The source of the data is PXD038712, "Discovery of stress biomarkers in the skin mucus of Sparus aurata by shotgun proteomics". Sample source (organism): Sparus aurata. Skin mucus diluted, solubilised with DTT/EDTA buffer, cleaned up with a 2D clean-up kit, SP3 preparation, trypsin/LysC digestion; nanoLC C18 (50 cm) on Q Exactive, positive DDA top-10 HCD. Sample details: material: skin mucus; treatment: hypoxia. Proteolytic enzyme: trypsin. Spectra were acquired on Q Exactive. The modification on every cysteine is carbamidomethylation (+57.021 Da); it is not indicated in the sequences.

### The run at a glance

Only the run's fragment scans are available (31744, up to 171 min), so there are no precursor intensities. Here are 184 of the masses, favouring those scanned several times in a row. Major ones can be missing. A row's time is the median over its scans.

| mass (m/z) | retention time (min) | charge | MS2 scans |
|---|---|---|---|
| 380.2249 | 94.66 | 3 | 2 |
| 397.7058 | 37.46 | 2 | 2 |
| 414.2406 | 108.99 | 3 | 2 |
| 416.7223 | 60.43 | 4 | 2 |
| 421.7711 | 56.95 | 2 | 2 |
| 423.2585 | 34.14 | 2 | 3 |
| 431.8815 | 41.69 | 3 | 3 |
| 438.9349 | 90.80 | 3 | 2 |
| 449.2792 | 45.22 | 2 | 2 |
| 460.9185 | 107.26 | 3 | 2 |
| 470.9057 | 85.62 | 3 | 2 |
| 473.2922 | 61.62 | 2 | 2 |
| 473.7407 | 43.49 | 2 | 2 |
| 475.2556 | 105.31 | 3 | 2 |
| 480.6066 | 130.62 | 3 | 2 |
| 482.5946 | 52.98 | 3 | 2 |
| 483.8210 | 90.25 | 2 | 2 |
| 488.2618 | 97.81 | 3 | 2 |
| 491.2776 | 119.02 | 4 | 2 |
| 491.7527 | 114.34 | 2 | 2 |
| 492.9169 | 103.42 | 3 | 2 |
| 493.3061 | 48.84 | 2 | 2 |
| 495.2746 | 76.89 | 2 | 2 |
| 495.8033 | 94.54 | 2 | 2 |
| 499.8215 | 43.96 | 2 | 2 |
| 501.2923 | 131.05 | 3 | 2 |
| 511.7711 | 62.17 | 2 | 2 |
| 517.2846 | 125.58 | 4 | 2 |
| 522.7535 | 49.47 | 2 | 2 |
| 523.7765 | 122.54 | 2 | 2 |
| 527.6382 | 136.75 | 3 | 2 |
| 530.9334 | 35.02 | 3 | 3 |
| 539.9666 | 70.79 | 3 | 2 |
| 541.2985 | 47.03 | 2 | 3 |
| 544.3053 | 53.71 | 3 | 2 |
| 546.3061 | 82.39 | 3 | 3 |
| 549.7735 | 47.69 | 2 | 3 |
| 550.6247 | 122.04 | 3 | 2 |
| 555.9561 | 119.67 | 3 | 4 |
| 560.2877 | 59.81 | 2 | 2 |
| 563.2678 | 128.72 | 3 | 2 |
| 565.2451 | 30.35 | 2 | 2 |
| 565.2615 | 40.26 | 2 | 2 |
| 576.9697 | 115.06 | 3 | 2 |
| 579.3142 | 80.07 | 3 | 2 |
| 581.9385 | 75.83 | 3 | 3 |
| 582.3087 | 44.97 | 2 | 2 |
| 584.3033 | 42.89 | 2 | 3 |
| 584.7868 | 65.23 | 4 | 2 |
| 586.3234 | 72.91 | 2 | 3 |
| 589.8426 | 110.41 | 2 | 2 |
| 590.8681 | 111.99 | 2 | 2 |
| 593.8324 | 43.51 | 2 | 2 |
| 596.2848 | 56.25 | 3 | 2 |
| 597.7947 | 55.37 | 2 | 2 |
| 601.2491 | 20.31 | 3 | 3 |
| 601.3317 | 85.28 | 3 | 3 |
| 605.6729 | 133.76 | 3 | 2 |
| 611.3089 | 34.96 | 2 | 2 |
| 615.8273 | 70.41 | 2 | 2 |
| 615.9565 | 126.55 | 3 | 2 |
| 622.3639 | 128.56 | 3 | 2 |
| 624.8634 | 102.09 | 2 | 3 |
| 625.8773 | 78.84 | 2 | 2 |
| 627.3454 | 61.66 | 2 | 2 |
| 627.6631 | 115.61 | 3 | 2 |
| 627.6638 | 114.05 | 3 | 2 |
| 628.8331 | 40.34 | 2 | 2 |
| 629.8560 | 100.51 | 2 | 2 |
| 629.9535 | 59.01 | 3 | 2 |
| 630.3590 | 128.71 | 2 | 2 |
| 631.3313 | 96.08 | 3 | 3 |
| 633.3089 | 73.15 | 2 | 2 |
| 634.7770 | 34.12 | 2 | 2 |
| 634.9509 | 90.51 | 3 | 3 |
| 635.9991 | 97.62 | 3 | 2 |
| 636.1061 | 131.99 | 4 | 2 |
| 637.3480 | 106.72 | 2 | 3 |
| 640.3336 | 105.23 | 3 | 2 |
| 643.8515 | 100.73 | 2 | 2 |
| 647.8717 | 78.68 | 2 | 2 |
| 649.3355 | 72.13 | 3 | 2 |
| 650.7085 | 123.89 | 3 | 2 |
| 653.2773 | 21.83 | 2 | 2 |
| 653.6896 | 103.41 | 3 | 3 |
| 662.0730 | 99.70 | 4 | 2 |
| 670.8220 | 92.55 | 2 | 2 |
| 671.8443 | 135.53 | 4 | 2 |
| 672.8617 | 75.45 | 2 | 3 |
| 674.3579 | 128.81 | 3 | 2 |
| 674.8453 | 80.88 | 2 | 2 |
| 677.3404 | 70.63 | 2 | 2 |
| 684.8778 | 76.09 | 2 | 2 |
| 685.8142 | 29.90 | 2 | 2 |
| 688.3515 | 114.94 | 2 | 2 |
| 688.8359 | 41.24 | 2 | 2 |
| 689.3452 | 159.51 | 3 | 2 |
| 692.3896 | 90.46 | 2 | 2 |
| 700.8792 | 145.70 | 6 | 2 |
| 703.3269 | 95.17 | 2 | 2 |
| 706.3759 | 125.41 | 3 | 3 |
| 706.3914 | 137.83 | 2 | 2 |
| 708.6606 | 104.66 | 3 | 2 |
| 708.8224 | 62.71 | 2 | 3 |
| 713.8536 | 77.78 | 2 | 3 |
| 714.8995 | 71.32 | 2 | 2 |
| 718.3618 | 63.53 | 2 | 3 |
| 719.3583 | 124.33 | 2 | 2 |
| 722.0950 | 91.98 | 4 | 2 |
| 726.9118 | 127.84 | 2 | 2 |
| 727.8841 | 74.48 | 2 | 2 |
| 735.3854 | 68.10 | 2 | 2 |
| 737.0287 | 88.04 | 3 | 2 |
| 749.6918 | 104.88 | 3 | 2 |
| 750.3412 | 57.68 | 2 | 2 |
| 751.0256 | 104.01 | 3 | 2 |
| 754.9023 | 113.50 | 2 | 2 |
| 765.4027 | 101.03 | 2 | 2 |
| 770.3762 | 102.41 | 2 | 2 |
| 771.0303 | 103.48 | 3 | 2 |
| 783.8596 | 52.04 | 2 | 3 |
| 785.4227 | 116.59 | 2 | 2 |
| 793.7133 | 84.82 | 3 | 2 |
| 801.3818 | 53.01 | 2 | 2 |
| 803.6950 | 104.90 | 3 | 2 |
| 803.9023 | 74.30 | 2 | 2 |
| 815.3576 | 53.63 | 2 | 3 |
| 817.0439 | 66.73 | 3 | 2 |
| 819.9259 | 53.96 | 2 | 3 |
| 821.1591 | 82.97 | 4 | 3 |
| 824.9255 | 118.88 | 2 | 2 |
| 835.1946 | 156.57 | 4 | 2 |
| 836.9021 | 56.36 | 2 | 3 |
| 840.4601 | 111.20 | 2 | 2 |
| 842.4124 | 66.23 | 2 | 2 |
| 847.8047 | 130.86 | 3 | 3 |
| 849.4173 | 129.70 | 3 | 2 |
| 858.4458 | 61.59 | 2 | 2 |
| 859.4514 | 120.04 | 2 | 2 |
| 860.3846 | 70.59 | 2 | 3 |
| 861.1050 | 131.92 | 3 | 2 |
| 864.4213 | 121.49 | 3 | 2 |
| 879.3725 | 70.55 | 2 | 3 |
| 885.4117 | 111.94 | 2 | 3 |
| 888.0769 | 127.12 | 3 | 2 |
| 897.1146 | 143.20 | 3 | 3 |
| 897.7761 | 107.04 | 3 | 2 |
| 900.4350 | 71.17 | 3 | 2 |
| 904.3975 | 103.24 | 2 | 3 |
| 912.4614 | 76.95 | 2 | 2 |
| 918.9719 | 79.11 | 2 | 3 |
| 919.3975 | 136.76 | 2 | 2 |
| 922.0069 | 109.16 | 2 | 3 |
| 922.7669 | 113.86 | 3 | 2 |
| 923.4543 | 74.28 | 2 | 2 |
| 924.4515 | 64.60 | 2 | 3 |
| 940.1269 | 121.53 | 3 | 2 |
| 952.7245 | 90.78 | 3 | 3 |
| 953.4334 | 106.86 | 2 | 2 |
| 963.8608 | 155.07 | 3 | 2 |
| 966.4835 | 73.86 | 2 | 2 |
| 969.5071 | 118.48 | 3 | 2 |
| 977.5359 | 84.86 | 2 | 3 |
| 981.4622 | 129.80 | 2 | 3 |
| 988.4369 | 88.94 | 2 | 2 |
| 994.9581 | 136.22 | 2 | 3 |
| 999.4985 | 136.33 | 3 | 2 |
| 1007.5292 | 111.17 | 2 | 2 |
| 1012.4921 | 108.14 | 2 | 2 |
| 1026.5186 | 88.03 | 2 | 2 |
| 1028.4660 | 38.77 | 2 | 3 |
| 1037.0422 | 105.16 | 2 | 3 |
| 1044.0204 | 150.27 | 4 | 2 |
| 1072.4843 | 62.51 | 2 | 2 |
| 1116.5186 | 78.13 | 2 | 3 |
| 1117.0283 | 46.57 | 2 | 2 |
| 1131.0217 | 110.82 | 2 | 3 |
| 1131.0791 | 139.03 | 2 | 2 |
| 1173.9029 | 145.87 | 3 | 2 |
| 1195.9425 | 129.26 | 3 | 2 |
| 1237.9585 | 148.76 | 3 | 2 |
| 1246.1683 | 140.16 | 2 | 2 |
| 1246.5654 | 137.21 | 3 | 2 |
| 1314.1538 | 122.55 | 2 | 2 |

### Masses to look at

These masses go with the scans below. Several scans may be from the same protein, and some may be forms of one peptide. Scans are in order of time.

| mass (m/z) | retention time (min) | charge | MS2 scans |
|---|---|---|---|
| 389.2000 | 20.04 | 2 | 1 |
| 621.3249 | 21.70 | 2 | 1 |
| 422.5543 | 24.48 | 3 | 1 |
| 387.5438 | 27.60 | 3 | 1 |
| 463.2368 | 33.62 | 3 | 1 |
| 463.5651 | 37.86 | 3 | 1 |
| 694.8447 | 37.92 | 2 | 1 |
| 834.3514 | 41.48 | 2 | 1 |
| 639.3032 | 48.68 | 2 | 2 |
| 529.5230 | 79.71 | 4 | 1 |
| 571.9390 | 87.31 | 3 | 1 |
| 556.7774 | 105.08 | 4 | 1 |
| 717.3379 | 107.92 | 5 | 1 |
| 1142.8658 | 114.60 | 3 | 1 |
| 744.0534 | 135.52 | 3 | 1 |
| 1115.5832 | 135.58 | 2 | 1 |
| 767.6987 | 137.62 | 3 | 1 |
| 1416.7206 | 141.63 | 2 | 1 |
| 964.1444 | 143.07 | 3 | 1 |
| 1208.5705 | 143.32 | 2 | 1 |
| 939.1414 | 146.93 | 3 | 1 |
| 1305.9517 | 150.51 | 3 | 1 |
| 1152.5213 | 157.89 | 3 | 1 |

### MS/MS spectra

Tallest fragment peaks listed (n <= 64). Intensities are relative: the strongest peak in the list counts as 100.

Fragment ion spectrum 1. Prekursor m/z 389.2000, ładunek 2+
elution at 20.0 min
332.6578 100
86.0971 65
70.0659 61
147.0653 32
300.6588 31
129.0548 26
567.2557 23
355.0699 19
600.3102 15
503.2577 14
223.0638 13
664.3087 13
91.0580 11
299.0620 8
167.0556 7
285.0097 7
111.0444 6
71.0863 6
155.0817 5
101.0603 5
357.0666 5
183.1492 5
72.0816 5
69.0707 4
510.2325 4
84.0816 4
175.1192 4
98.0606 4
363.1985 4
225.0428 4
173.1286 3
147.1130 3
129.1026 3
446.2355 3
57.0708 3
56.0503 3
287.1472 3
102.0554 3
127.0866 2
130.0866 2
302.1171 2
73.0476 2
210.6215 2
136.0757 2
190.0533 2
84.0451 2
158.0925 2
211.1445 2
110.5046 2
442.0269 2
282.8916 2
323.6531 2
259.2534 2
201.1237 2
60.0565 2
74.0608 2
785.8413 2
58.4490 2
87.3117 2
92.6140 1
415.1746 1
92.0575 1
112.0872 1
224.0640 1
Peptide matches:
#1 IPGM[+15.9949]STR (confidence 99%)
Fragment annotation: imm. P at 70.0659; imm. T at 74.0608; imm. L/I at 86.0971; imm. R-NH3 at 112.0872; int(PG-CO) at 127.0866; int(PG) at 155.0817; y1-NH3 at 158.0925; y1 at 175.1192; a2 at 183.1492; b2 at 211.1445; y6-CH4SO++ at 300.6588; int(PGM[+15.9949]) at 302.1171; y6-H2O++ at 323.6531; y6++ at 332.6578; y3 at 363.1985; y4-CH4SO at 446.2355; y5-CH4SO at 503.2577; y4 at 510.2325; y5 at 567.2557; y6-CH4SO at 600.3102; y6 at 664.3087

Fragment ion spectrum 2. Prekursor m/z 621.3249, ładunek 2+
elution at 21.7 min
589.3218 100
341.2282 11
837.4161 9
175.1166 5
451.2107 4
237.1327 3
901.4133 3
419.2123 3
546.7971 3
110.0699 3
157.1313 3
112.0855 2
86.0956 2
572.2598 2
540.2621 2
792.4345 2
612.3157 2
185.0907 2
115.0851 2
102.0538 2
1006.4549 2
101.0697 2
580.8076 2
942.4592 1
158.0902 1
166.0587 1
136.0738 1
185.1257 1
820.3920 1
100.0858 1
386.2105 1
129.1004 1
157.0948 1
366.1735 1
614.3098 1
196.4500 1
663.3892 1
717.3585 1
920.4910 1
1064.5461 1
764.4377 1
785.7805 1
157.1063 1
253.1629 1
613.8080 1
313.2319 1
Peptide matches:
#1 ALRPPQEQM[+15.9949]R (confidence 99%)
Fragment annotation: imm. L/I at 86.0956; imm. Q at 101.0697; imm. E at 102.0538; imm. R-NH3 at 112.0855; y1-H2O at 157.1063; a2 at 157.1313; y1-NH3 at 158.0902; y1 at 175.1166; b2 at 185.1257; a3 at 313.2319; b3 at 341.2282; y3-CH4SO at 386.2105; y7-CH4SO++ at 419.2123; y7++ at 451.2107; precursor-CH4SO++ at 589.3218; precursor-H2O++ at 612.3157; b6 at 663.3892; a7 at 764.4377; b7 at 792.4345; y7-CH4SO at 837.4161; y7 at 901.4133; b8 at 920.4910

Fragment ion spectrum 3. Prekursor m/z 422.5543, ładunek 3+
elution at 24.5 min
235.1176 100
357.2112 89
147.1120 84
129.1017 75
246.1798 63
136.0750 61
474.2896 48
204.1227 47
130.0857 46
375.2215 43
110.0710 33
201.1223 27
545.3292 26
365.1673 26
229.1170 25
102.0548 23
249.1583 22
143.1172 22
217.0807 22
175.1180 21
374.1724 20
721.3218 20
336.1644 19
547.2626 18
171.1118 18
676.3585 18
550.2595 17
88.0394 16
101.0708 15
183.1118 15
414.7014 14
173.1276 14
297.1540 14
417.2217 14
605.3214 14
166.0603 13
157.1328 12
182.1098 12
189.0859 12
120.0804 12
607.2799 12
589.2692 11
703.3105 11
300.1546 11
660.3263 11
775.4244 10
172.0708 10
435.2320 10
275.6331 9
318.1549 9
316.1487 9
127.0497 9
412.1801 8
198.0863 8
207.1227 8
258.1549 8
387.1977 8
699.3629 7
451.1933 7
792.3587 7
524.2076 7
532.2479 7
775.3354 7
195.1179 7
Peptide matches:
#1 PHTVDGNAVEVK (confidence 99%)
Fragment annotation: imm. D at 88.0394; imm. E at 102.0548; imm. H at 110.0710; y1-H2O at 129.1017; y1-NH3 at 130.0857; int(AV-CO) at 143.1172; y1 at 147.1120; int(AV) at 171.1118; int(GN) at 172.0708; int(TV-CO) at 173.1276; int(TV-H2O) at 183.1118; int(TV) at 201.1223; a2 at 207.1227; int(VE) at 229.1170; b2 at 235.1176; y2 at 246.1798; b5++ at 275.6331; int(AVE) at 300.1546; int(TVD) at 316.1487; b3-H2O at 318.1549; b3 at 336.1644; y3-H2O at 357.2112; y3 at 375.2215; b4-H2O at 417.2217; b4 at 435.2320; y4 at 474.2896; b5-H2O at 532.2479; y5 at 545.3292; b5 at 550.2595; b6-H2O at 589.2692; b6 at 607.2799; y7-NH3 at 699.3629; b7-H2O at 703.3105; b7 at 721.3218; b8-NH3 at 775.3354; b8 at 792.3587

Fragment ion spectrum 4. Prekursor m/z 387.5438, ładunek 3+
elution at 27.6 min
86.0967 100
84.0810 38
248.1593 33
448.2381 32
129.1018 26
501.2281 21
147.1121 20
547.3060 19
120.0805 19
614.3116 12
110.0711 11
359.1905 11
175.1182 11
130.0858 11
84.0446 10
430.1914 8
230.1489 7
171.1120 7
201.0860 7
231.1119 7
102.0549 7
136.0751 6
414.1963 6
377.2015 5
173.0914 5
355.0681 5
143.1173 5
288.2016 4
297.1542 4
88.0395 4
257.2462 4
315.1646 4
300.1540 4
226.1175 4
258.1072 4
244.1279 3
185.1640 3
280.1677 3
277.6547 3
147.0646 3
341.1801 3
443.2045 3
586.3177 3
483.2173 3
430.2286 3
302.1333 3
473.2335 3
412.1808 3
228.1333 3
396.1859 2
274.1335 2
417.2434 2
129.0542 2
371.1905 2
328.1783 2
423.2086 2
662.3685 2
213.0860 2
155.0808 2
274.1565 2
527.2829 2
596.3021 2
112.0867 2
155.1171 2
Peptide matches:
#1 DKADALVAETK (confidence 99%)
Fragment annotation: imm. E-H2O at 84.0446; imm. K-NH3 at 84.0810; imm. L/I at 86.0967; a1 at 88.0395; imm. E at 102.0549; y1-H2O at 129.1018; y1-NH3 at 130.0858; int(VA-CO) at 143.1173; y1 at 147.1121; int(VA) at 171.1120; int(AE-CO) at 173.0914; int(AE) at 201.0860; b2-H2O at 226.1175; y2-H2O at 230.1489; b2 at 244.1279; y2 at 248.1593; int(ADA) at 258.1072; y5++ at 274.1565; b3-H2O at 297.1542; int(DAL) at 300.1540; int(AET) at 302.1333; b3 at 315.1646; y3-H2O at 359.1905; int(ADAL) at 371.1905; y3 at 377.2015; b4-H2O at 412.1808; b4 at 430.1914; y4-H2O at 430.2286; y4 at 448.2381; a5 at 473.2335; b5-H2O at 483.2173; b5 at 501.2281; y5 at 547.3060; a6 at 586.3177; b6-H2O at 596.3021; b6 at 614.3116

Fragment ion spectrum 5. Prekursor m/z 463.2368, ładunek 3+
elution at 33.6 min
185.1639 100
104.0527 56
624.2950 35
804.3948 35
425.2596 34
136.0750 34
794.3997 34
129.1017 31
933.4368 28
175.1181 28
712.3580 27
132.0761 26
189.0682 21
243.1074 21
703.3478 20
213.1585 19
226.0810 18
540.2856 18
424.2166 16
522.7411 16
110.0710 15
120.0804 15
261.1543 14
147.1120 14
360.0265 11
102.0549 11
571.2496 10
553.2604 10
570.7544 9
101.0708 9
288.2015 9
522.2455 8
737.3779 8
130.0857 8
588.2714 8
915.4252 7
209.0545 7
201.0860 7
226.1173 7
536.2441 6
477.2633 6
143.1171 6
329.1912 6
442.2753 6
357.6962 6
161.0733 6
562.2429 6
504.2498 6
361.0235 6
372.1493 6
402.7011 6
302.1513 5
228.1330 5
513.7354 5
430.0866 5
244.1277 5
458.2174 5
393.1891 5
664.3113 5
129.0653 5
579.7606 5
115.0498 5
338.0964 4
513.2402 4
Peptide matches:
#1 VINQETYDHIR (confidence 99%)
Fragment annotation: imm. Q at 101.0708; imm. E at 102.0549; imm. H at 110.0710; imm. Y at 136.0750; y1 at 175.1181; a2 at 185.1639; b2 at 213.1585; int(IN) at 228.1330; int(NQ) at 243.1074; y2 at 288.2015; int(NQE) at 372.1493; y6++ at 402.7011; y3 at 425.2596; y7-H2O++ at 458.2174; y8-H2O++ at 522.2455; y8-NH3++ at 522.7411; y4 at 540.2856; y9-NH3++ at 579.7606; y9++ at 588.2714; y5 at 703.3478; y6 at 804.3948; y7-H2O at 915.4252; y7 at 933.4368

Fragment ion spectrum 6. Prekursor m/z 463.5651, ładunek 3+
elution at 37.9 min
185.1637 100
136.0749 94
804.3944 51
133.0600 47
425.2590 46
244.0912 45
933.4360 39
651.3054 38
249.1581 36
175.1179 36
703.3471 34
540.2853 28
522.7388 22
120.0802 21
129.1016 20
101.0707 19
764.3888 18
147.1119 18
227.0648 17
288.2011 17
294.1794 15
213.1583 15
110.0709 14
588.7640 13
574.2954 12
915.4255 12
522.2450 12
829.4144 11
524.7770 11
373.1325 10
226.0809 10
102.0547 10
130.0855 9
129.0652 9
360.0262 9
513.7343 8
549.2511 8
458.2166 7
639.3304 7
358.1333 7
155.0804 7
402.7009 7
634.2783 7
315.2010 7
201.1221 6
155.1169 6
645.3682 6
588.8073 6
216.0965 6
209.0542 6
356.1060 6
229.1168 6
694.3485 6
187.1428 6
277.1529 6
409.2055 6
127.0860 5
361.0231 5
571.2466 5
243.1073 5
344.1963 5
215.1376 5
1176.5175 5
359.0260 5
Compared with scan 5, the neutral mass is about 0.98 Da heavier. Shared peaks include scan 5's y1, y2, y3, y4, y5, y6, y6++ and y7. Shifted by that mass, divided by the ion's charge: scan 5's y9++ to 588.7640.
Peptide matches:
#1 VIN[+0.9840]QETYDHIR (confidence 80%)
#2 VINQ[+0.9840]ETYDHIR (confidence 20%)
Fragment annotation for the leading candidate: imm. Q at 101.0707; imm. E at 102.0547; imm. H at 110.0709; imm. Y at 136.0749; y1 at 175.1179; a2 at 185.1637; int(IN[+0.9840]-CO) at 201.1221; b2 at 213.1583; int(N[+0.9840]Q-CO) at 216.0965; int(IN[+0.9840]) at 229.1168; int(N[+0.9840]Q) at 244.0912; y2 at 288.2011; int(N[+0.9840]QE) at 373.1325; y6++ at 402.7009; y3 at 425.2590; y7-H2O++ at 458.2166; y8-H2O++ at 522.2450; y8-NH3++ at 522.7388; y4 at 540.2853; y9++ at 588.7640; y5 at 703.3471; y6 at 804.3944; y7-H2O at 915.4255; y7 at 933.4360; y9 at 1176.5175

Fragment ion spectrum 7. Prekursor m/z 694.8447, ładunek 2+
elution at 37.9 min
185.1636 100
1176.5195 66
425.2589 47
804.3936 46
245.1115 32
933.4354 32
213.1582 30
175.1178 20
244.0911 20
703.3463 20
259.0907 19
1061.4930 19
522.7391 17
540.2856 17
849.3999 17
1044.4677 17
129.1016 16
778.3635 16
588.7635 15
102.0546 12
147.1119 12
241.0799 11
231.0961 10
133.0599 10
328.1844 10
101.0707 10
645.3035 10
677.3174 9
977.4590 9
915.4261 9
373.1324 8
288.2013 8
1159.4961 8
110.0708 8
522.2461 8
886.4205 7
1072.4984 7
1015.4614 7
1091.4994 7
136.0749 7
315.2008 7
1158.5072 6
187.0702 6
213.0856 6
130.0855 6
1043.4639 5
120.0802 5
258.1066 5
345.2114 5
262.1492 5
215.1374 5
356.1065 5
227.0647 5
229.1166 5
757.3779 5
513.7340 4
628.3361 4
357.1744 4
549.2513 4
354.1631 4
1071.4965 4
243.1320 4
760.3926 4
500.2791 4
Against scan 5, the neutral mass is about 0.99 Da heavier. Shared peaks include scan 5's b2, y1, y2, y3, y4, y5, y6 and y7. Moved by the same mass, divided by the ion's charge: scan 5's y9++ to 588.7635.
Peptide matches:
#1 VIN[+0.9840]QETYDHIR (confidence 99%)
Fragment annotation: imm. Q at 101.0707; imm. E at 102.0546; imm. H at 110.0708; imm. Y at 136.0749; y1 at 175.1178; a2 at 185.1636; int(ET-H2O) at 213.0856; b2 at 213.1582; int(IN[+0.9840]) at 229.1166; int(ET) at 231.0961; int(N[+0.9840]Q) at 244.0911; int(QE) at 258.1066; y2 at 288.2013; b3 at 328.1844; int(IN[+0.9840]Q) at 357.1744; int(N[+0.9840]QE) at 373.1324; y3 at 425.2589; y8-H2O++ at 522.2461; y8-NH3++ at 522.7391; y4 at 540.2856; y9++ at 588.7635; y10++ at 645.3035; y5 at 703.3463; y6 at 804.3936; b7 at 849.3999; y7-H2O at 915.4261; y7 at 933.4354; y8-NH3 at 1044.4677; y8 at 1061.4930; y9-H2O at 1158.5072; y9-NH3 at 1159.4961; y9 at 1176.5195

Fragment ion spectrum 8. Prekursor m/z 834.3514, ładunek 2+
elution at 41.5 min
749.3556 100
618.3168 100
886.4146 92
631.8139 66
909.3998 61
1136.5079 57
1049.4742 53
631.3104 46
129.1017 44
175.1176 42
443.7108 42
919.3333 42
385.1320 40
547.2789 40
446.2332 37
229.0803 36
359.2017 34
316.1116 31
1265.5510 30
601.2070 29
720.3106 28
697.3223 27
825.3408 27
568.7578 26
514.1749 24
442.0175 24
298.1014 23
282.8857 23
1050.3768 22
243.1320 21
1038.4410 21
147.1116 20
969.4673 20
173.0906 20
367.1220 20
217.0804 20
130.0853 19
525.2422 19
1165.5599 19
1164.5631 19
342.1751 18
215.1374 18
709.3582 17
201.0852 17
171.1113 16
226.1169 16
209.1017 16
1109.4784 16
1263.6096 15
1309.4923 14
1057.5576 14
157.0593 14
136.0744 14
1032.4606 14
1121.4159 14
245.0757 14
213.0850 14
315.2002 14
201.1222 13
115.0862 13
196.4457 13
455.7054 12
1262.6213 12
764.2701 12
Peptide matches:
#1 [+42.0106]-ADSSESYHMATSPSR (confidence 99%)
Fragment annotation: imm. Y at 136.0744; int(AT) at 173.0906; y1 at 175.1176; a2 at 201.0852; int(SE) at 217.0804; b2 at 229.0803; b3-H2O at 298.1014; b3 at 316.1116; y3-NH3 at 342.1751; y3 at 359.2017; b4-H2O at 385.1320; y8++ at 443.7108; y4 at 446.2332; b5-H2O at 514.1749; y9++ at 525.2422; y5 at 547.2789; y10++ at 568.7578; b6-H2O at 601.2070; y6 at 618.3168; y13++ at 720.3106; y7 at 749.3556; b7-H2O at 764.2701; precursor-H2O++ at 825.3408; y8 at 886.4146; b8 at 919.3333; y9 at 1049.4742; b9 at 1050.3768; b10 at 1121.4159; y10 at 1136.5079; y11 at 1265.5510; b12 at 1309.4923

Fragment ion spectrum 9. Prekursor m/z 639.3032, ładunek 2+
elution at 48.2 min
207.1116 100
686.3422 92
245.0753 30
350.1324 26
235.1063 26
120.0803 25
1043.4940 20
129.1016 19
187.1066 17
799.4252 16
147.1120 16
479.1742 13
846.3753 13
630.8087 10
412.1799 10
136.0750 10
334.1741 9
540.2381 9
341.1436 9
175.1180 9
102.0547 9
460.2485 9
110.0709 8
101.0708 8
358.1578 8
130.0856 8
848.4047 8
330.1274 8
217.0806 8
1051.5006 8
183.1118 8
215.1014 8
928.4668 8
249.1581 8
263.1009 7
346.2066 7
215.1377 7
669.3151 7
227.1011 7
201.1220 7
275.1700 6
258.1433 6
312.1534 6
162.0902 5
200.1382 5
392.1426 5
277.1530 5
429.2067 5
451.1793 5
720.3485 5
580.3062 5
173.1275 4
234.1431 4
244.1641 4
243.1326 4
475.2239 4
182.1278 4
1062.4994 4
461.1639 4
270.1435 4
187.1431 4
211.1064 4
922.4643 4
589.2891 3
Peptide matches:
#1 SFDELPENAQK (confidence 99%)
Fragment annotation: imm. Q at 101.0708; imm. E at 102.0547; imm. F at 120.0803; y1-H2O at 129.1016; y1-NH3 at 130.0856; y1 at 147.1120; a2 at 207.1116; int(EL-CO) at 215.1377; int(DE-CO) at 217.0806; int(PE) at 227.1011; b2 at 235.1063; int(EL) at 243.1326; int(DE) at 245.0753; y2-NH3 at 258.1433; int(FD) at 263.1009; y2 at 275.1700; int(PEN) at 341.1436; y3 at 346.2066; b3 at 350.1324; int(DEL) at 358.1578; int(FDE) at 392.1426; int(PENA) at 412.1799; a4 at 451.1793; y4 at 460.2485; b4-H2O at 461.1639; b4 at 479.1742; int(PENAQ) at 540.2381; y5 at 589.2891; y6-NH3 at 669.3151; y6 at 686.3422; y7 at 799.4252; y8 at 928.4668; y9 at 1043.4940

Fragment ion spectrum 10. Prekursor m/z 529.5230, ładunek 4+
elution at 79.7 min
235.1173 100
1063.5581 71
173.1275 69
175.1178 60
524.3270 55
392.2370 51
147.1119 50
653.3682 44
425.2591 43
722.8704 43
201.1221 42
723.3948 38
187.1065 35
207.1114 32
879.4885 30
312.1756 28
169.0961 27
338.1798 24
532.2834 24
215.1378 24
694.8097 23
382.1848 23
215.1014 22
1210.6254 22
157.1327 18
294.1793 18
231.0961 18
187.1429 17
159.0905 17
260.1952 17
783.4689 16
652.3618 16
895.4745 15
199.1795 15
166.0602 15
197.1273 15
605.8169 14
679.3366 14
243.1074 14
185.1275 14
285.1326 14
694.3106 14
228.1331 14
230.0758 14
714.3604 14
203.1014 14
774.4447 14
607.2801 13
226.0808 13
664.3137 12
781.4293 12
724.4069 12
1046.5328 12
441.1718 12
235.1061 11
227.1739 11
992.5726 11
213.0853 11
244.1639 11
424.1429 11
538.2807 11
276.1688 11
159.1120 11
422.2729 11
Peptide matches:
#1 VDNQTIPHFPANQEVLHR (confidence 99%)
Fragment annotation: y1 at 175.1178; a2 at 187.1065; b2 at 215.1014; y2 at 312.1756; int(PHF) at 382.1848; y3 at 425.2591; y4 at 524.3270; y9++ at 532.2834; y10++ at 605.8169; y5 at 653.3682; int(PHFPAN) at 664.3137; y12-NH3++ at 714.3604; y12++ at 722.8704; y6 at 781.4293; y7 at 895.4745; y9-NH3 at 1046.5328; y9 at 1063.5581; y10 at 1210.6254

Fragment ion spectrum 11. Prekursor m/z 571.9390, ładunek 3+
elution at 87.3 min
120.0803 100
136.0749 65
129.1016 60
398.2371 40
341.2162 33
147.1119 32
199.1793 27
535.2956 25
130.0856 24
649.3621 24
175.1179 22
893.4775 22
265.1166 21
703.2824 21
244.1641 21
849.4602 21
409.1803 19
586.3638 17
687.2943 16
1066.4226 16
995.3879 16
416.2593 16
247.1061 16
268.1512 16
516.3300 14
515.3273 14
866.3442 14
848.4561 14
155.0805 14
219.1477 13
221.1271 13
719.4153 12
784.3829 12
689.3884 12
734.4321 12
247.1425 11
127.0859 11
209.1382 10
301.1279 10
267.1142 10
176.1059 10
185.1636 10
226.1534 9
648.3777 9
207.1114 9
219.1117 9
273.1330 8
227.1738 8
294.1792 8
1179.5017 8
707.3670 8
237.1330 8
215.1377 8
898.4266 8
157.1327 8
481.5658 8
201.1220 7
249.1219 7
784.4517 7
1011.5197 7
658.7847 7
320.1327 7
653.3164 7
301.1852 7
Peptide matches:
#1 DGVHYMYEALHGPPK (confidence 99%)
Fragment annotation: y1-H2O at 129.1016; y1-NH3 at 130.0856; imm. Y at 136.0749; y1 at 147.1119; y2-H2O at 226.1534; y2 at 244.1641; y5++ at 268.1512; y3 at 341.2162; y4 at 398.2371; b4 at 409.1803; y12+++ at 481.5658; y5 at 535.2956; y6 at 648.3777; y11++ at 653.3164; b11++ at 658.7847; b12++ at 687.2943; b6 at 703.2824; y7 at 719.4153; y8 at 848.4561; b7 at 866.3442; b8 at 995.3879; y9 at 1011.5197; b9 at 1066.4226; b10 at 1179.5017

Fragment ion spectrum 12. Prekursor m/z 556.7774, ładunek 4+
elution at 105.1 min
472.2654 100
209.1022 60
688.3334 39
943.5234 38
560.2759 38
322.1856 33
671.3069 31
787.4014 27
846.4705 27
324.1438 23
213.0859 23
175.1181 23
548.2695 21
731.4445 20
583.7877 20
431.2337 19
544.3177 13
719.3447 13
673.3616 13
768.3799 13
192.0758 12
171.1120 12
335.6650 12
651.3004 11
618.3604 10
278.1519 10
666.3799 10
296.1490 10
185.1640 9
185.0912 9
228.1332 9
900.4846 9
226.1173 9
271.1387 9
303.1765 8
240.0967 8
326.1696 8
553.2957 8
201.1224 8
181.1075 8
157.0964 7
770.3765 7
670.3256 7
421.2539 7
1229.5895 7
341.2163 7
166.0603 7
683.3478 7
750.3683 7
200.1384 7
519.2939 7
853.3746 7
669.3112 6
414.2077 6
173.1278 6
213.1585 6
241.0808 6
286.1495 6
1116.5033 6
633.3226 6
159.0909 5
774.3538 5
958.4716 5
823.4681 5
Peptide matches:
#1 AHIVFDFHQAVDGVQEQQR (confidence 99%)
Fragment annotation: int(GV) at 157.0964; int(AV) at 171.1120; y1 at 175.1181; a2 at 181.1075; int(IV-CO) at 185.1640; int(VQ-CO) at 200.1384; b2 at 209.1022; int(IV) at 213.1585; int(VQ) at 228.1332; y2-NH3 at 286.1495; y2 at 303.1765; b3 at 322.1856; y5-H2O++ at 335.6650; y3-NH3 at 414.2077; b4 at 421.2539; y3 at 431.2337; b9++ at 548.2695; y4 at 560.2759; b10++ at 583.7877; b11++ at 633.3226; y5-H2O at 670.3256; y5-NH3 at 671.3069; b6 at 683.3478; y5 at 688.3334; b13++ at 719.3447; y6-NH3 at 770.3765; y6 at 787.4014

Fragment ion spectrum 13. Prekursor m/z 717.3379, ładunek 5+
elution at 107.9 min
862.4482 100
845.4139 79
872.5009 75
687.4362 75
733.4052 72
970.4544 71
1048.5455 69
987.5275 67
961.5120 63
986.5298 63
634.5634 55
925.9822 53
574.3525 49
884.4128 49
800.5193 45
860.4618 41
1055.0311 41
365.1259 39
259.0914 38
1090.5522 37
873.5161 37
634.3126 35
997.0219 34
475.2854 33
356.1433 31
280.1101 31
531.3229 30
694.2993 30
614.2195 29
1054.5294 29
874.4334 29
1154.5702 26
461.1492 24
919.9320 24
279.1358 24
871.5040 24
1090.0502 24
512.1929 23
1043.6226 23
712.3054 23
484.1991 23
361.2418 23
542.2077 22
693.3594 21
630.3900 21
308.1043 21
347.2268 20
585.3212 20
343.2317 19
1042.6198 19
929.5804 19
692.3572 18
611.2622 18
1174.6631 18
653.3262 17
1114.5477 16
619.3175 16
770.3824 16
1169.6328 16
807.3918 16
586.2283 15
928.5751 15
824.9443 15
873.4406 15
Peptide matches:
#1 CFGFVTYSSPEEADAAMAARPHTVDGNAVEVKR (confidence 99%)
Fragment annotation: a2 at 280.1101; b2 at 308.1043; int(PEE) at 356.1433; b3 at 365.1259; a4 at 484.1991; b4 at 512.1929; y4 at 531.3229; int(PEEAD) at 542.2077; b5 at 611.2622; y5 at 630.3900; b6-H2O at 694.2993; b6 at 712.3054; y15++ at 824.9443; y24+++ at 845.4139; y16++ at 860.4618; y25+++ at 874.4334; y17++ at 925.9822; y19++ at 997.0219; y20++ at 1054.5294; y20++ 13C at 1055.0311; y21++ at 1090.0502; y21++ 13C at 1090.5522; y22++ at 1154.5702
Probable co-eluting peptide: VGGMTKPTTLISVEGDTVTLK, 3+, precursor 716.40. Ions: y3 at 361.2418; y7 at 733.4052; y8 at 862.4482; b9 at 873.4406; y9 at 961.5120; b10 at 986.5298; y10 at 1048.5455

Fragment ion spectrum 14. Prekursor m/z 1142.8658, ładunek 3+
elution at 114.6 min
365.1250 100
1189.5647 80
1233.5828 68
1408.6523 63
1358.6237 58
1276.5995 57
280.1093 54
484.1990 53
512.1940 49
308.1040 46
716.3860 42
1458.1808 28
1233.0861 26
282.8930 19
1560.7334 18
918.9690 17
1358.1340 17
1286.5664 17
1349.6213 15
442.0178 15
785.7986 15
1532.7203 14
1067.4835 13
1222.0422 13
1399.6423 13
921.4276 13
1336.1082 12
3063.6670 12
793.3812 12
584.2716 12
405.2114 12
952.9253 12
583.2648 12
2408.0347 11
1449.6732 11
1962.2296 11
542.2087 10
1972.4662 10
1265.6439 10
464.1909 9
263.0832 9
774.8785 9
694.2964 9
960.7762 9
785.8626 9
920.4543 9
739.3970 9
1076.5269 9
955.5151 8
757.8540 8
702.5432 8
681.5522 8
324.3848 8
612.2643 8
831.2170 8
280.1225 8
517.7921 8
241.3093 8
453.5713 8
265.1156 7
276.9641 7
Against scan 13, this peptide measures about 156.08 Da lighter. Recurring here: scan 13's b2, b3 and b4. Moved by the same mass, divided by the ion's charge: scan 13's y19++ to 918.9690 (y18++ here), y22++ to 1076.5269 (y21++ here).
Peptide matches:
#1 CFGFVTYSSPEEADAAMAARPHTVDGNAVEVK (confidence 90%)
Fragment annotation: int(TY) at 265.1156; a2 at 280.1093; b2 at 308.1040; b3 at 365.1250; int(GFVT) at 405.2114; a4 at 484.1990; b4 at 512.1940; int(PEEAD) at 542.2087; b6-H2O at 694.2964; y7 at 716.3860; y18++ at 918.9690; y21++ at 1076.5269; y23++ at 1189.5647; y24++ at 1233.0861; y24++ 13C at 1233.5828; y12 at 1265.6439; y25++ at 1276.5995; y26-NH3++ at 1349.6213; y26++ at 1358.1340; y27-H2O++ at 1399.6423; y27++ at 1408.6523; y28-NH3++ at 1449.6732; y28++ at 1458.1808

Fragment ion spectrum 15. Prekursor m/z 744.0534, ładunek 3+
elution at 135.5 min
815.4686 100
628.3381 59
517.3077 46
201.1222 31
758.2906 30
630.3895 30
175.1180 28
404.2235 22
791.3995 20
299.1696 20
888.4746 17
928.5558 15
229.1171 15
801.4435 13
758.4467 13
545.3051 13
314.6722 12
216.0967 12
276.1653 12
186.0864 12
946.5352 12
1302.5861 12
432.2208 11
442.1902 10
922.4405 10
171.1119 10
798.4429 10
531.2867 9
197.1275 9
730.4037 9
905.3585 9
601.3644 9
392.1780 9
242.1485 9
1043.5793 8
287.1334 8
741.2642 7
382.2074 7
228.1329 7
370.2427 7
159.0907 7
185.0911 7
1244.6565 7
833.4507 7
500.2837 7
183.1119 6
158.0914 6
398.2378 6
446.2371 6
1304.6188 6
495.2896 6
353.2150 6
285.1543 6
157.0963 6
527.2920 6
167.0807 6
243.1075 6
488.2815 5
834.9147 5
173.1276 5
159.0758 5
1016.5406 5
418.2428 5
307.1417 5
Peptide matches:
#1 VGIGAFPSEQSNDIGQLLQTR (confidence 99%)
Fragment annotation: b2 at 157.0963; y1-NH3 at 158.0914; int(PS-H2O) at 167.0807; int(GI) at 171.1119; y1 at 175.1180; int(PS) at 185.0911; int(GQ) at 186.0864; int(DI-CO) at 201.1222; int(QS) at 216.0967; int(GIG) at 228.1329; int(DI) at 229.1171; int(QL) at 242.1485; y2 at 276.1653; int(IGQ) at 299.1696; a5 at 370.2427; b5 at 398.2378; y3 at 404.2235; int(PSEQ) at 442.1902; y4-NH3 at 500.2837; y4 at 517.3077; b6-H2O at 527.2920; b6 at 545.3051; y5 at 630.3895; y6 at 758.4467; y7-NH3 at 798.4429; y7 at 815.4686; y15-NH3++ at 834.9147; y8 at 928.5558; y9 at 1043.5793; y11 at 1244.6565; b13 at 1302.5861

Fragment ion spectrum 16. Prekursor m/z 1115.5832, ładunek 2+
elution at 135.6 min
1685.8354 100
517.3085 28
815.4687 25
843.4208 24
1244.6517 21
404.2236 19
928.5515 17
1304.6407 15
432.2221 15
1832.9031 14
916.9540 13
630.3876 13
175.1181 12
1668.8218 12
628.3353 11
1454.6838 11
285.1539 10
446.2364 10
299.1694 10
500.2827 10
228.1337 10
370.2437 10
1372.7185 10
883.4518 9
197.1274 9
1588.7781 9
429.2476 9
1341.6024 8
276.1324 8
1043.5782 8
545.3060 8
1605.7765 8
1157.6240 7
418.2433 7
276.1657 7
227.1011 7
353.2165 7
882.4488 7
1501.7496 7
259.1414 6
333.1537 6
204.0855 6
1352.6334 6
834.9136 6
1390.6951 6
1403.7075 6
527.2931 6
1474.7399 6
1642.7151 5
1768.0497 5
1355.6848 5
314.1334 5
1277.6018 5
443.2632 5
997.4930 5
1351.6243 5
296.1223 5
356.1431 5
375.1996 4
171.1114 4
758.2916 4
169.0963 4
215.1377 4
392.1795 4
The same neutral mass as scan 15, at another charge and at about the same time. The peaks in common include scan 15's y2, y3, y4, y5, y7, y8, y9 and y11.
Peptide matches:
#1 VGIGAFPSEQSNDIGQLLQTR (confidence 90%)
Fragment annotation: int(GI) at 171.1114; y1 at 175.1181; int(GIG) at 228.1337; y2-NH3 at 259.1414; int(GAF) at 276.1324; y2 at 276.1657; int(PSE-H2O) at 296.1223; int(IGQ) at 299.1694; int(PSE) at 314.1334; y3 at 404.2236; y4-NH3 at 500.2827; y4 at 517.3085; b6-H2O at 527.2931; b6 at 545.3060; y5 at 630.3876; y7 at 815.4687; y15-NH3++ at 834.9136; y15++ at 843.4208; y16++ at 916.9540; y8 at 928.5515; y9 at 1043.5782; y10 at 1157.6240; y11 at 1244.6517; y12-NH3 at 1355.6848; y12 at 1372.7185; b15-H2O at 1454.6838; y13 at 1501.7496; y14 at 1588.7781; y15-NH3 at 1668.8218; y15 at 1685.8354; y16 at 1832.9031

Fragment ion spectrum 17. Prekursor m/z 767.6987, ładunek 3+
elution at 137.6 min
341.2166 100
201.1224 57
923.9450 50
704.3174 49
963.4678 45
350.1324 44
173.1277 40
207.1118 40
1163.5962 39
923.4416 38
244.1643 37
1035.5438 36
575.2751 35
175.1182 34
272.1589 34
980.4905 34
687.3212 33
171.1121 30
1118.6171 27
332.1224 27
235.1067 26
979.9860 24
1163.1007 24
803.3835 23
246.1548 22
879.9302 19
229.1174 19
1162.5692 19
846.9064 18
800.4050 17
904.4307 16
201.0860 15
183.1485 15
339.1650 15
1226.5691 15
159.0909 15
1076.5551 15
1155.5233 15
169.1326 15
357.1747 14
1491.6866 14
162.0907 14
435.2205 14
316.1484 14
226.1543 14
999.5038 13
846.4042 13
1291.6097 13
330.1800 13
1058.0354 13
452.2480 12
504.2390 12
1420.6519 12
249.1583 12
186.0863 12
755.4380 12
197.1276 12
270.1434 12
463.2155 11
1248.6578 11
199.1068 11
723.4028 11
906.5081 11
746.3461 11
Peptide matches:
#1 FSDLFSLAEEYEDSQAKPPK (confidence 99%)
Fragment annotation: y3++ at 171.1121; a2 at 207.1118; y2-H2O at 226.1543; b2 at 235.1067; y2 at 244.1643; int(SDL) at 316.1484; b3-H2O at 332.1224; y3 at 341.2166; b3 at 350.1324; a4 at 435.2205; b4 at 463.2155; y13++ at 746.3461; y7 at 755.4380; y15++ at 846.4042; y15++ 13C at 846.9064; y9 at 999.5038; y10 at 1162.5692; y11 at 1291.6097; y12 at 1420.6519; y13 at 1491.6866
Probable co-eluting peptide: GLTPTGTLPLGVLSGGRPSLESATVEAEEAR, 4+, precursor 767.16. Ions: y1 at 175.1182; y2 at 246.1548; b3 at 272.1589; y4 at 504.2390; y5 at 575.2751; y6 at 704.3174; y7 at 803.3835; y8 at 904.4307

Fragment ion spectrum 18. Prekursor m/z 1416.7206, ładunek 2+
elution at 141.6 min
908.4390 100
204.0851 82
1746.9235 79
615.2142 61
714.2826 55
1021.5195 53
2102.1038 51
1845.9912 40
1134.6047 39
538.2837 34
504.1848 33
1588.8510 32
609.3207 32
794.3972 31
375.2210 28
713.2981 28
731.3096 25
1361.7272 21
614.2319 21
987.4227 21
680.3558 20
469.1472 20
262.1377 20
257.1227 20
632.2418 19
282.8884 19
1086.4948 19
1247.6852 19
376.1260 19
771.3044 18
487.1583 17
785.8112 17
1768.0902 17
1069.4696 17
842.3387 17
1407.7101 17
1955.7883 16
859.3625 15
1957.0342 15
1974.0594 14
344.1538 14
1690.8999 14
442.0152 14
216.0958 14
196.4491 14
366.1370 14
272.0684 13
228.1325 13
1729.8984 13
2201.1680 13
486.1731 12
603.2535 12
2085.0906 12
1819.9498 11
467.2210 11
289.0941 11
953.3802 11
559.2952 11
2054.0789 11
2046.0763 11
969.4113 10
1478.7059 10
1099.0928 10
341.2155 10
Peptide matches:
#1 QCSQQVGAQVGTGGLNLLINNAAYLDK (confidence 99%)
Fragment annotation: int(SQ) at 216.0958; int(QV) at 228.1325; int(QQ) at 257.1227; y2 at 262.1377; b2-NH3 at 272.0684; b2 at 289.0941; int(LNL) at 341.2155; int(SQQ) at 344.1538; y3 at 375.2210; b3 at 376.1260; b4-H2O at 486.1731; b4-NH3 at 487.1583; b4 at 504.1848; y4 at 538.2837; y5 at 609.3207; b5-H2O at 614.2319; b5-NH3 at 615.2142; b5 at 632.2418; y6 at 680.3558; b6-H2O at 713.2981; b6-NH3 at 714.2826; b6 at 731.3096; b7-NH3 at 771.3044; y7 at 794.3972; b8-NH3 at 842.3387; b8 at 859.3625; y8 at 908.4390; b9-H2O at 969.4113; b9 at 987.4227; y9 at 1021.5195; b10-NH3 at 1069.4696; b10 at 1086.4948; y10 at 1134.6047; y11 at 1247.6852; y12 at 1361.7272; precursor-H2O++ at 1407.7101; y15 at 1588.8510; y17-NH3 at 1729.8984; y17 at 1746.9235; y18 at 1845.9912; y19-NH3 at 1957.0342; y19 at 1974.0594; y21-NH3 at 2085.0906; y21 at 2102.1038; y22 at 2201.1680

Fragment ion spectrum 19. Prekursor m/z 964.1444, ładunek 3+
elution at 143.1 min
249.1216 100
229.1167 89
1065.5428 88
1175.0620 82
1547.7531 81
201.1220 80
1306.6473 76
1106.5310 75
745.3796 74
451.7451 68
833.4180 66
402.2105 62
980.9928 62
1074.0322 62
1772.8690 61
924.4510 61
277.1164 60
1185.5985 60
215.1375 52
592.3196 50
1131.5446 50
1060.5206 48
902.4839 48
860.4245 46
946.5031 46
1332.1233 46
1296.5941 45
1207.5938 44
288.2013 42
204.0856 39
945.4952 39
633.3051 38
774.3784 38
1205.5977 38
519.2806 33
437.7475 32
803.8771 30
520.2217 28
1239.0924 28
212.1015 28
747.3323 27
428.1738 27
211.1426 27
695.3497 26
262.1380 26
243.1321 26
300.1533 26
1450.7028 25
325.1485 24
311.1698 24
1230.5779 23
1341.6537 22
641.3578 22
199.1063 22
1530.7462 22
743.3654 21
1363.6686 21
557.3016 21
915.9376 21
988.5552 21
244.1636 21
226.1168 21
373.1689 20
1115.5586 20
Peptide matches:
#1 LGQPGHYTLFAPTNDAFDSLGGDVLER (confidence 60%)
Fragment annotation: y7 at 745.3796; b17++ at 915.9376; y9 at 945.4952; y9 13C at 946.5031; y10 at 1060.5206; b11 at 1185.5985; y11 at 1207.5938; y23-H2O++ at 1239.0924

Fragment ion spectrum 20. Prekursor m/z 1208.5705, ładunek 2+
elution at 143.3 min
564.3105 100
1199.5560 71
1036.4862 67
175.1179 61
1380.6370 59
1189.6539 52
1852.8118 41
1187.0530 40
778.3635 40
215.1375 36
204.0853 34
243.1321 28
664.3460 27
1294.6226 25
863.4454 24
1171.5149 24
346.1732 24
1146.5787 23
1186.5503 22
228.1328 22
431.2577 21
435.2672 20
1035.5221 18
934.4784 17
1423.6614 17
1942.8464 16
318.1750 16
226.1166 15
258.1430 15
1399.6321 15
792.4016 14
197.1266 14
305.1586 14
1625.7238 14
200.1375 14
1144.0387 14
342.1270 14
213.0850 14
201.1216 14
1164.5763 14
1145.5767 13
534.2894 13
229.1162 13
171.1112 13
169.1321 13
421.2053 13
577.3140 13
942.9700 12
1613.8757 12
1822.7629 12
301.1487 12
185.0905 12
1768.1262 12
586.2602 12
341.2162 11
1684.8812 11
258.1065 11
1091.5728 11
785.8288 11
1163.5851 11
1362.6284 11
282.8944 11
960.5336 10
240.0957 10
Peptide matches:
#1 ELLTTMGDRFTDEEVDELFR (confidence 90%)
Fragment annotation: y1 at 175.1179; int(EV-CO) at 201.1216; a2 at 215.1375; int(EV) at 229.1162; b2 at 243.1321; y2-NH3 at 305.1586; y3 at 435.2672; y4 at 564.3105; y12++ at 778.3635; y8 at 1036.4862; y19++ at 1144.0387; precursor-H2O++ at 1199.5560; b12-H2O at 1362.6284; b12 at 1380.6370; y11 at 1399.6321; b16 at 1852.8118; y16-NH3 at 1942.8464

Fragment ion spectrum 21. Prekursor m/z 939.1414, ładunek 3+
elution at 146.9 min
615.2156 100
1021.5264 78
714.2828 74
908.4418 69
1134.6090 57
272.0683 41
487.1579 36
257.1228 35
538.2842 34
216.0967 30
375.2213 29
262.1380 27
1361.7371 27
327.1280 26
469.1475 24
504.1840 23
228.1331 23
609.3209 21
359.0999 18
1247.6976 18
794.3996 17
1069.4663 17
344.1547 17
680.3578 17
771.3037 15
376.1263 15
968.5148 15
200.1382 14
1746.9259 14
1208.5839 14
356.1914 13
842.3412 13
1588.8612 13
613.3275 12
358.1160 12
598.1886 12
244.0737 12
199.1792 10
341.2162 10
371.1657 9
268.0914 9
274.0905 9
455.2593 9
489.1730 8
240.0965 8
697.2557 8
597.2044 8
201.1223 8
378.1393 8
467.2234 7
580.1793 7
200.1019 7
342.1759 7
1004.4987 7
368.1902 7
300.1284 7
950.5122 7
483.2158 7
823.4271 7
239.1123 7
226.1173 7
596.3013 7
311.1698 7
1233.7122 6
Compared with scan 18, this peptide measures about 17.02 Da lighter. Shared peaks include scan 18's y7, y8, y9, y10, y11, y12, y15 and y17. Moved by the same mass: that scan's b2 to 272.0683, b3 to 359.0999, b4 to 487.1579, b5 to 615.2156, b6 to 714.2828.
Peptide matches:
#1 [-17.0265]-QCSQQVGAQVGTGGLNLLINNAAYLDK (confidence 99%)
Fragment annotation: int(AQ) at 200.1019; int(QV-CO) at 200.1382; int(SQ) at 216.0967; int(QV) at 228.1331; a2 at 244.0737; int(QQ) at 257.1228; y2 at 262.1380; b2 at 272.0683; int(NNA) at 300.1284; int(LNL) at 341.2162; int(INN) at 342.1759; int(SQQ) at 344.1547; int(QQV) at 356.1914; int(CSQ-H2O) at 358.1160; b3 at 359.0999; int(NNAA) at 371.1657; y3 at 375.2213; int(CSQ) at 376.1263; int(LINN) at 455.2593; b4-H2O at 469.1475; b4 at 487.1579; int(CSQQ) at 504.1840; y4 at 538.2842; b5-H2O at 597.2044; b5-NH3 at 598.1886; y5 at 609.3209; b5 at 615.2156; y6 at 680.3578; b6-NH3 at 697.2557; b6 at 714.2828; b7 at 771.3037; y7 at 794.3996; b8 at 842.3412; y8 at 908.4418; y9-NH3 at 1004.4987; y9 at 1021.5264; b10 at 1069.4663; y10 at 1134.6090; y11 at 1247.6976; y12 at 1361.7371; y15 at 1588.8612; y17 at 1746.9259

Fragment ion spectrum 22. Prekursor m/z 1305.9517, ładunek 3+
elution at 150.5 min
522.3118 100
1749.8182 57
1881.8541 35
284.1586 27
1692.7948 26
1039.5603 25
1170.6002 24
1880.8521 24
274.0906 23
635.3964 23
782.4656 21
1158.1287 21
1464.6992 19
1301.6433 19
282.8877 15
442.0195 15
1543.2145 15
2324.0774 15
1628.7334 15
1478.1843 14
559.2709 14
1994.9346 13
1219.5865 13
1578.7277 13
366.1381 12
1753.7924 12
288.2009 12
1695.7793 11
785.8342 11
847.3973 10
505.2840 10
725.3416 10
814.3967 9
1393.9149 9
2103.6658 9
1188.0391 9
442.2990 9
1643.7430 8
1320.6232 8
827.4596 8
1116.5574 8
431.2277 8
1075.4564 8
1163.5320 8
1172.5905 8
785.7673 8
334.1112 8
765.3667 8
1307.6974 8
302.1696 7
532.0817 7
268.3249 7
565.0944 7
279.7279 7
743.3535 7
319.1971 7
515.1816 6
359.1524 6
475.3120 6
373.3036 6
Peptide matches:
#1 STLQNTTTEGMQTTLNTNLM[+15.9949]GPMYMTQEFLPHLR (confidence 20%)
#2 STLQNTTTEGMQTTLNTNLMGPMYM[+15.9949]TQEFLPHLR (confidence 15%)
#3 STLQNTTTEGMQTTLNTNLMGPM[+15.9949]YMTQEFLPHLR (confidence 15%)
#4 STLQNTTTEGM[+15.9949]QTTLNTNLMGPMYMTQEFLPHLR (confidence 10%)
Fragment annotation for the leading candidate: b3-H2O at 284.1586; y2 at 288.2009; b3 at 302.1696; int(TQE) at 359.1524; y4-NH3 at 505.2840; y4 at 522.3118; y5 at 635.3964; y6 at 782.4656; y8 at 1039.5603

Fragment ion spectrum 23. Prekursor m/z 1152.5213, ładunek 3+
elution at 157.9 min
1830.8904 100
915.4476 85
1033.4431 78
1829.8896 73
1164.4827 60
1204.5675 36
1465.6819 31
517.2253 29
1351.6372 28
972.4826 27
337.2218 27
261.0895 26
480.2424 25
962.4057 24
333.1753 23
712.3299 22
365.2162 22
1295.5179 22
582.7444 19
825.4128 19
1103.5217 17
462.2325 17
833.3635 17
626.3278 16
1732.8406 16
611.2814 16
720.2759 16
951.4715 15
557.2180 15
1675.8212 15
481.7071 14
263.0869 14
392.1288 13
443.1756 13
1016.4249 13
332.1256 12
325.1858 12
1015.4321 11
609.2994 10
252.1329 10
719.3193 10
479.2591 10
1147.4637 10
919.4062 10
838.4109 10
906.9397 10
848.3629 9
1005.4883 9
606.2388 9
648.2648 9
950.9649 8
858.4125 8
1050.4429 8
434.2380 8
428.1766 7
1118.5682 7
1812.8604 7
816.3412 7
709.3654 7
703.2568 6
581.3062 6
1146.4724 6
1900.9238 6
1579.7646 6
Peptide matches:
#1 NPTDEYLEAMMMEAPGPINFTMFLTMFGEK (confidence 99%)
Fragment annotation: int(PGP) at 252.1329; int(ME) at 261.0895; int(MM) at 263.0869; int(PIN) at 325.1858; int(EAM) at 332.1256; y3 at 333.1753; int(PGPI) at 365.2162; int(MME) at 392.1288; b4 at 428.1766; int(PTDE) at 443.1756; y4-H2O at 462.2325; int(PGPIN) at 479.2591; y4 at 480.2424; b5 at 557.2180; int(PTDEY) at 606.2388; y5 at 611.2814; int(PGPINF) at 626.3278; b6-NH3 at 703.2568; y6 at 712.3299; int(PTDEYL) at 719.3193; b6 at 720.2759; b7-NH3 at 816.3412; y7 at 825.4128; b7 at 833.3635; y14++ at 838.4109; y15-NH3++ at 858.4125; y16-NH3++ at 906.9397; y16++ at 915.4476; y17++ at 950.9649; y17++ 13C at 951.4715; b8 at 962.4057; y8 at 972.4826; b9-H2O at 1015.4321; b9-NH3 at 1016.4249; b9 at 1033.4431; y9 at 1103.5217; b10-H2O at 1146.4724; b10-NH3 at 1147.4637; b10 at 1164.4827; y10 at 1204.5675; b11 at 1295.5179; y11 at 1351.6372; y12 at 1465.6819; y14 at 1675.8212; y15 at 1732.8406; y16-NH3 at 1812.8604; y16 at 1829.8896; y16 13C at 1830.8904; y17 at 1900.9238

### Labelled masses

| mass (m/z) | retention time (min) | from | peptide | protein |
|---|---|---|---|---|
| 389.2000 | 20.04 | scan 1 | IPGM[+15.9949]STR | C-factor-like (A0A671YWK5) |
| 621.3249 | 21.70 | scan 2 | ALRPPQEQM[+15.9949]R | PYD and CARD domain containing (A0A671Y314) |
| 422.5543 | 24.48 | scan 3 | PHTVDGNAVEVK | HNRNPA0 |
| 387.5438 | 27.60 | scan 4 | DKADALVAETK | PYD and CARD domain containing (A0A671Y314) |
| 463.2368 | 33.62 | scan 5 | VINQETYDHIR | PYD and CARD domain containing (A0A671Y314) |
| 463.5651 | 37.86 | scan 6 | VIN[+0.9840]QETYDHIR (site uncertain) | PYD and CARD domain containing (A0A671Y314) |
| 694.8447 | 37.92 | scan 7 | VIN[+0.9840]QETYDHIR | PYD and CARD domain containing (A0A671Y314) |
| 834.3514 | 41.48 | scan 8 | [+42.0106]-ADSSESYHMATSPSR | MCM2 |
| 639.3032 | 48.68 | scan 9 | SFDELPENAQK | ADSS2 |
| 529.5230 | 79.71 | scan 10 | VDNQTIPHFPANQEVLHR | ADSS2 |
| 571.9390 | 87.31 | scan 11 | DGVHYMYEALHGPPK | ADSS2 |
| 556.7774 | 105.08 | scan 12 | AHIVFDFHQAVDGVQEQQR | ADSS2 |
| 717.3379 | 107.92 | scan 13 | CFGFVTYSSPEEADAAMAARPHTVDGNAVEVKR | HNRNPA0 |
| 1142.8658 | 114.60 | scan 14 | CFGFVTYSSPEEADAAMAARPHTVDGNAVEVK | HNRNPA0 |
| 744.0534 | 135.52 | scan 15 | VGIGAFPSEQSNDIGQLLQTR | ADSS2 |
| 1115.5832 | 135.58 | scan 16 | VGIGAFPSEQSNDIGQLLQTR | ADSS2 |
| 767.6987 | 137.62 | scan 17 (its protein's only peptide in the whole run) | FSDLFSLAEEYEDSQAKPPK | INTS3 (rests on one peptide) |
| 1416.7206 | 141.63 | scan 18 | QCSQQVGAQVGTGGLNLLINNAAYLDK | C-factor-like (A0A671YWK5) |
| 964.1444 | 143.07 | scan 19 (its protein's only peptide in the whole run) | LGQPGHYTLFAPTNDAFDSLGGDVLER (uncertain) | POSTN, if the peptide is right (rests on one peptide) |
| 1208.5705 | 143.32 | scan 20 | ELLTTMGDRFTDEEVDELFR | myl12.1 |
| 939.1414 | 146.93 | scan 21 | [-17.0265]-QCSQQVGAQVGTGGLNLLINNAAYLDK | C-factor-like (A0A671YWK5) |
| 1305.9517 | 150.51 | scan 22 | STLQNTTTEGMQTTLNTNLM[+15.9949]GPMYMTQEFLPHLR (only a guess) | a variant or close relative of C-factor-like (A0A671YWK5), if the peptide is right |
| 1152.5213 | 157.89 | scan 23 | NPTDEYLEAMMMEAPGPINFTMFLTMFGEK | myl12.1 |

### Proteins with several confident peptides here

- Scans 1, 18 and 21: 2 peptides of C-factor-like (LOC115575889, A0A671YWK5). These scans cover residues 75-101 and 143-149 of its 247 residues. Scan 22 may belong here too.
- Scans 2, 4, 5, 6 and 7: 3 peptides of PYD and CARD domain containing (LOC115567534, A0A671Y314). These scans cover residues 76-86 and 143-163 of its 197 residues.
- Scans 3, 13 and 14: 3 peptides of Heterogeneous nuclear ribonucleoprotein A0 (HNRNPA0, A0A671YDI5). These scans cover residues 48-80 of its 194 residues.
- Scans 9, 10, 11, 12, 15 and 16: 5 peptides of Adenylosuccinate synthetase isozyme 2 (ADSS2, A0A671YIF1). These scans cover residues 180-198, 280-294, 351-371, 427-444 and 464-474 of its 503 residues.
- Scans 20 and 23: 2 peptides of Myosin, light chain 12, genome duplicate 1 (myl12.1, A0A671TVD2). These scans cover residues 64-93 and 125-144 of its 172 residues.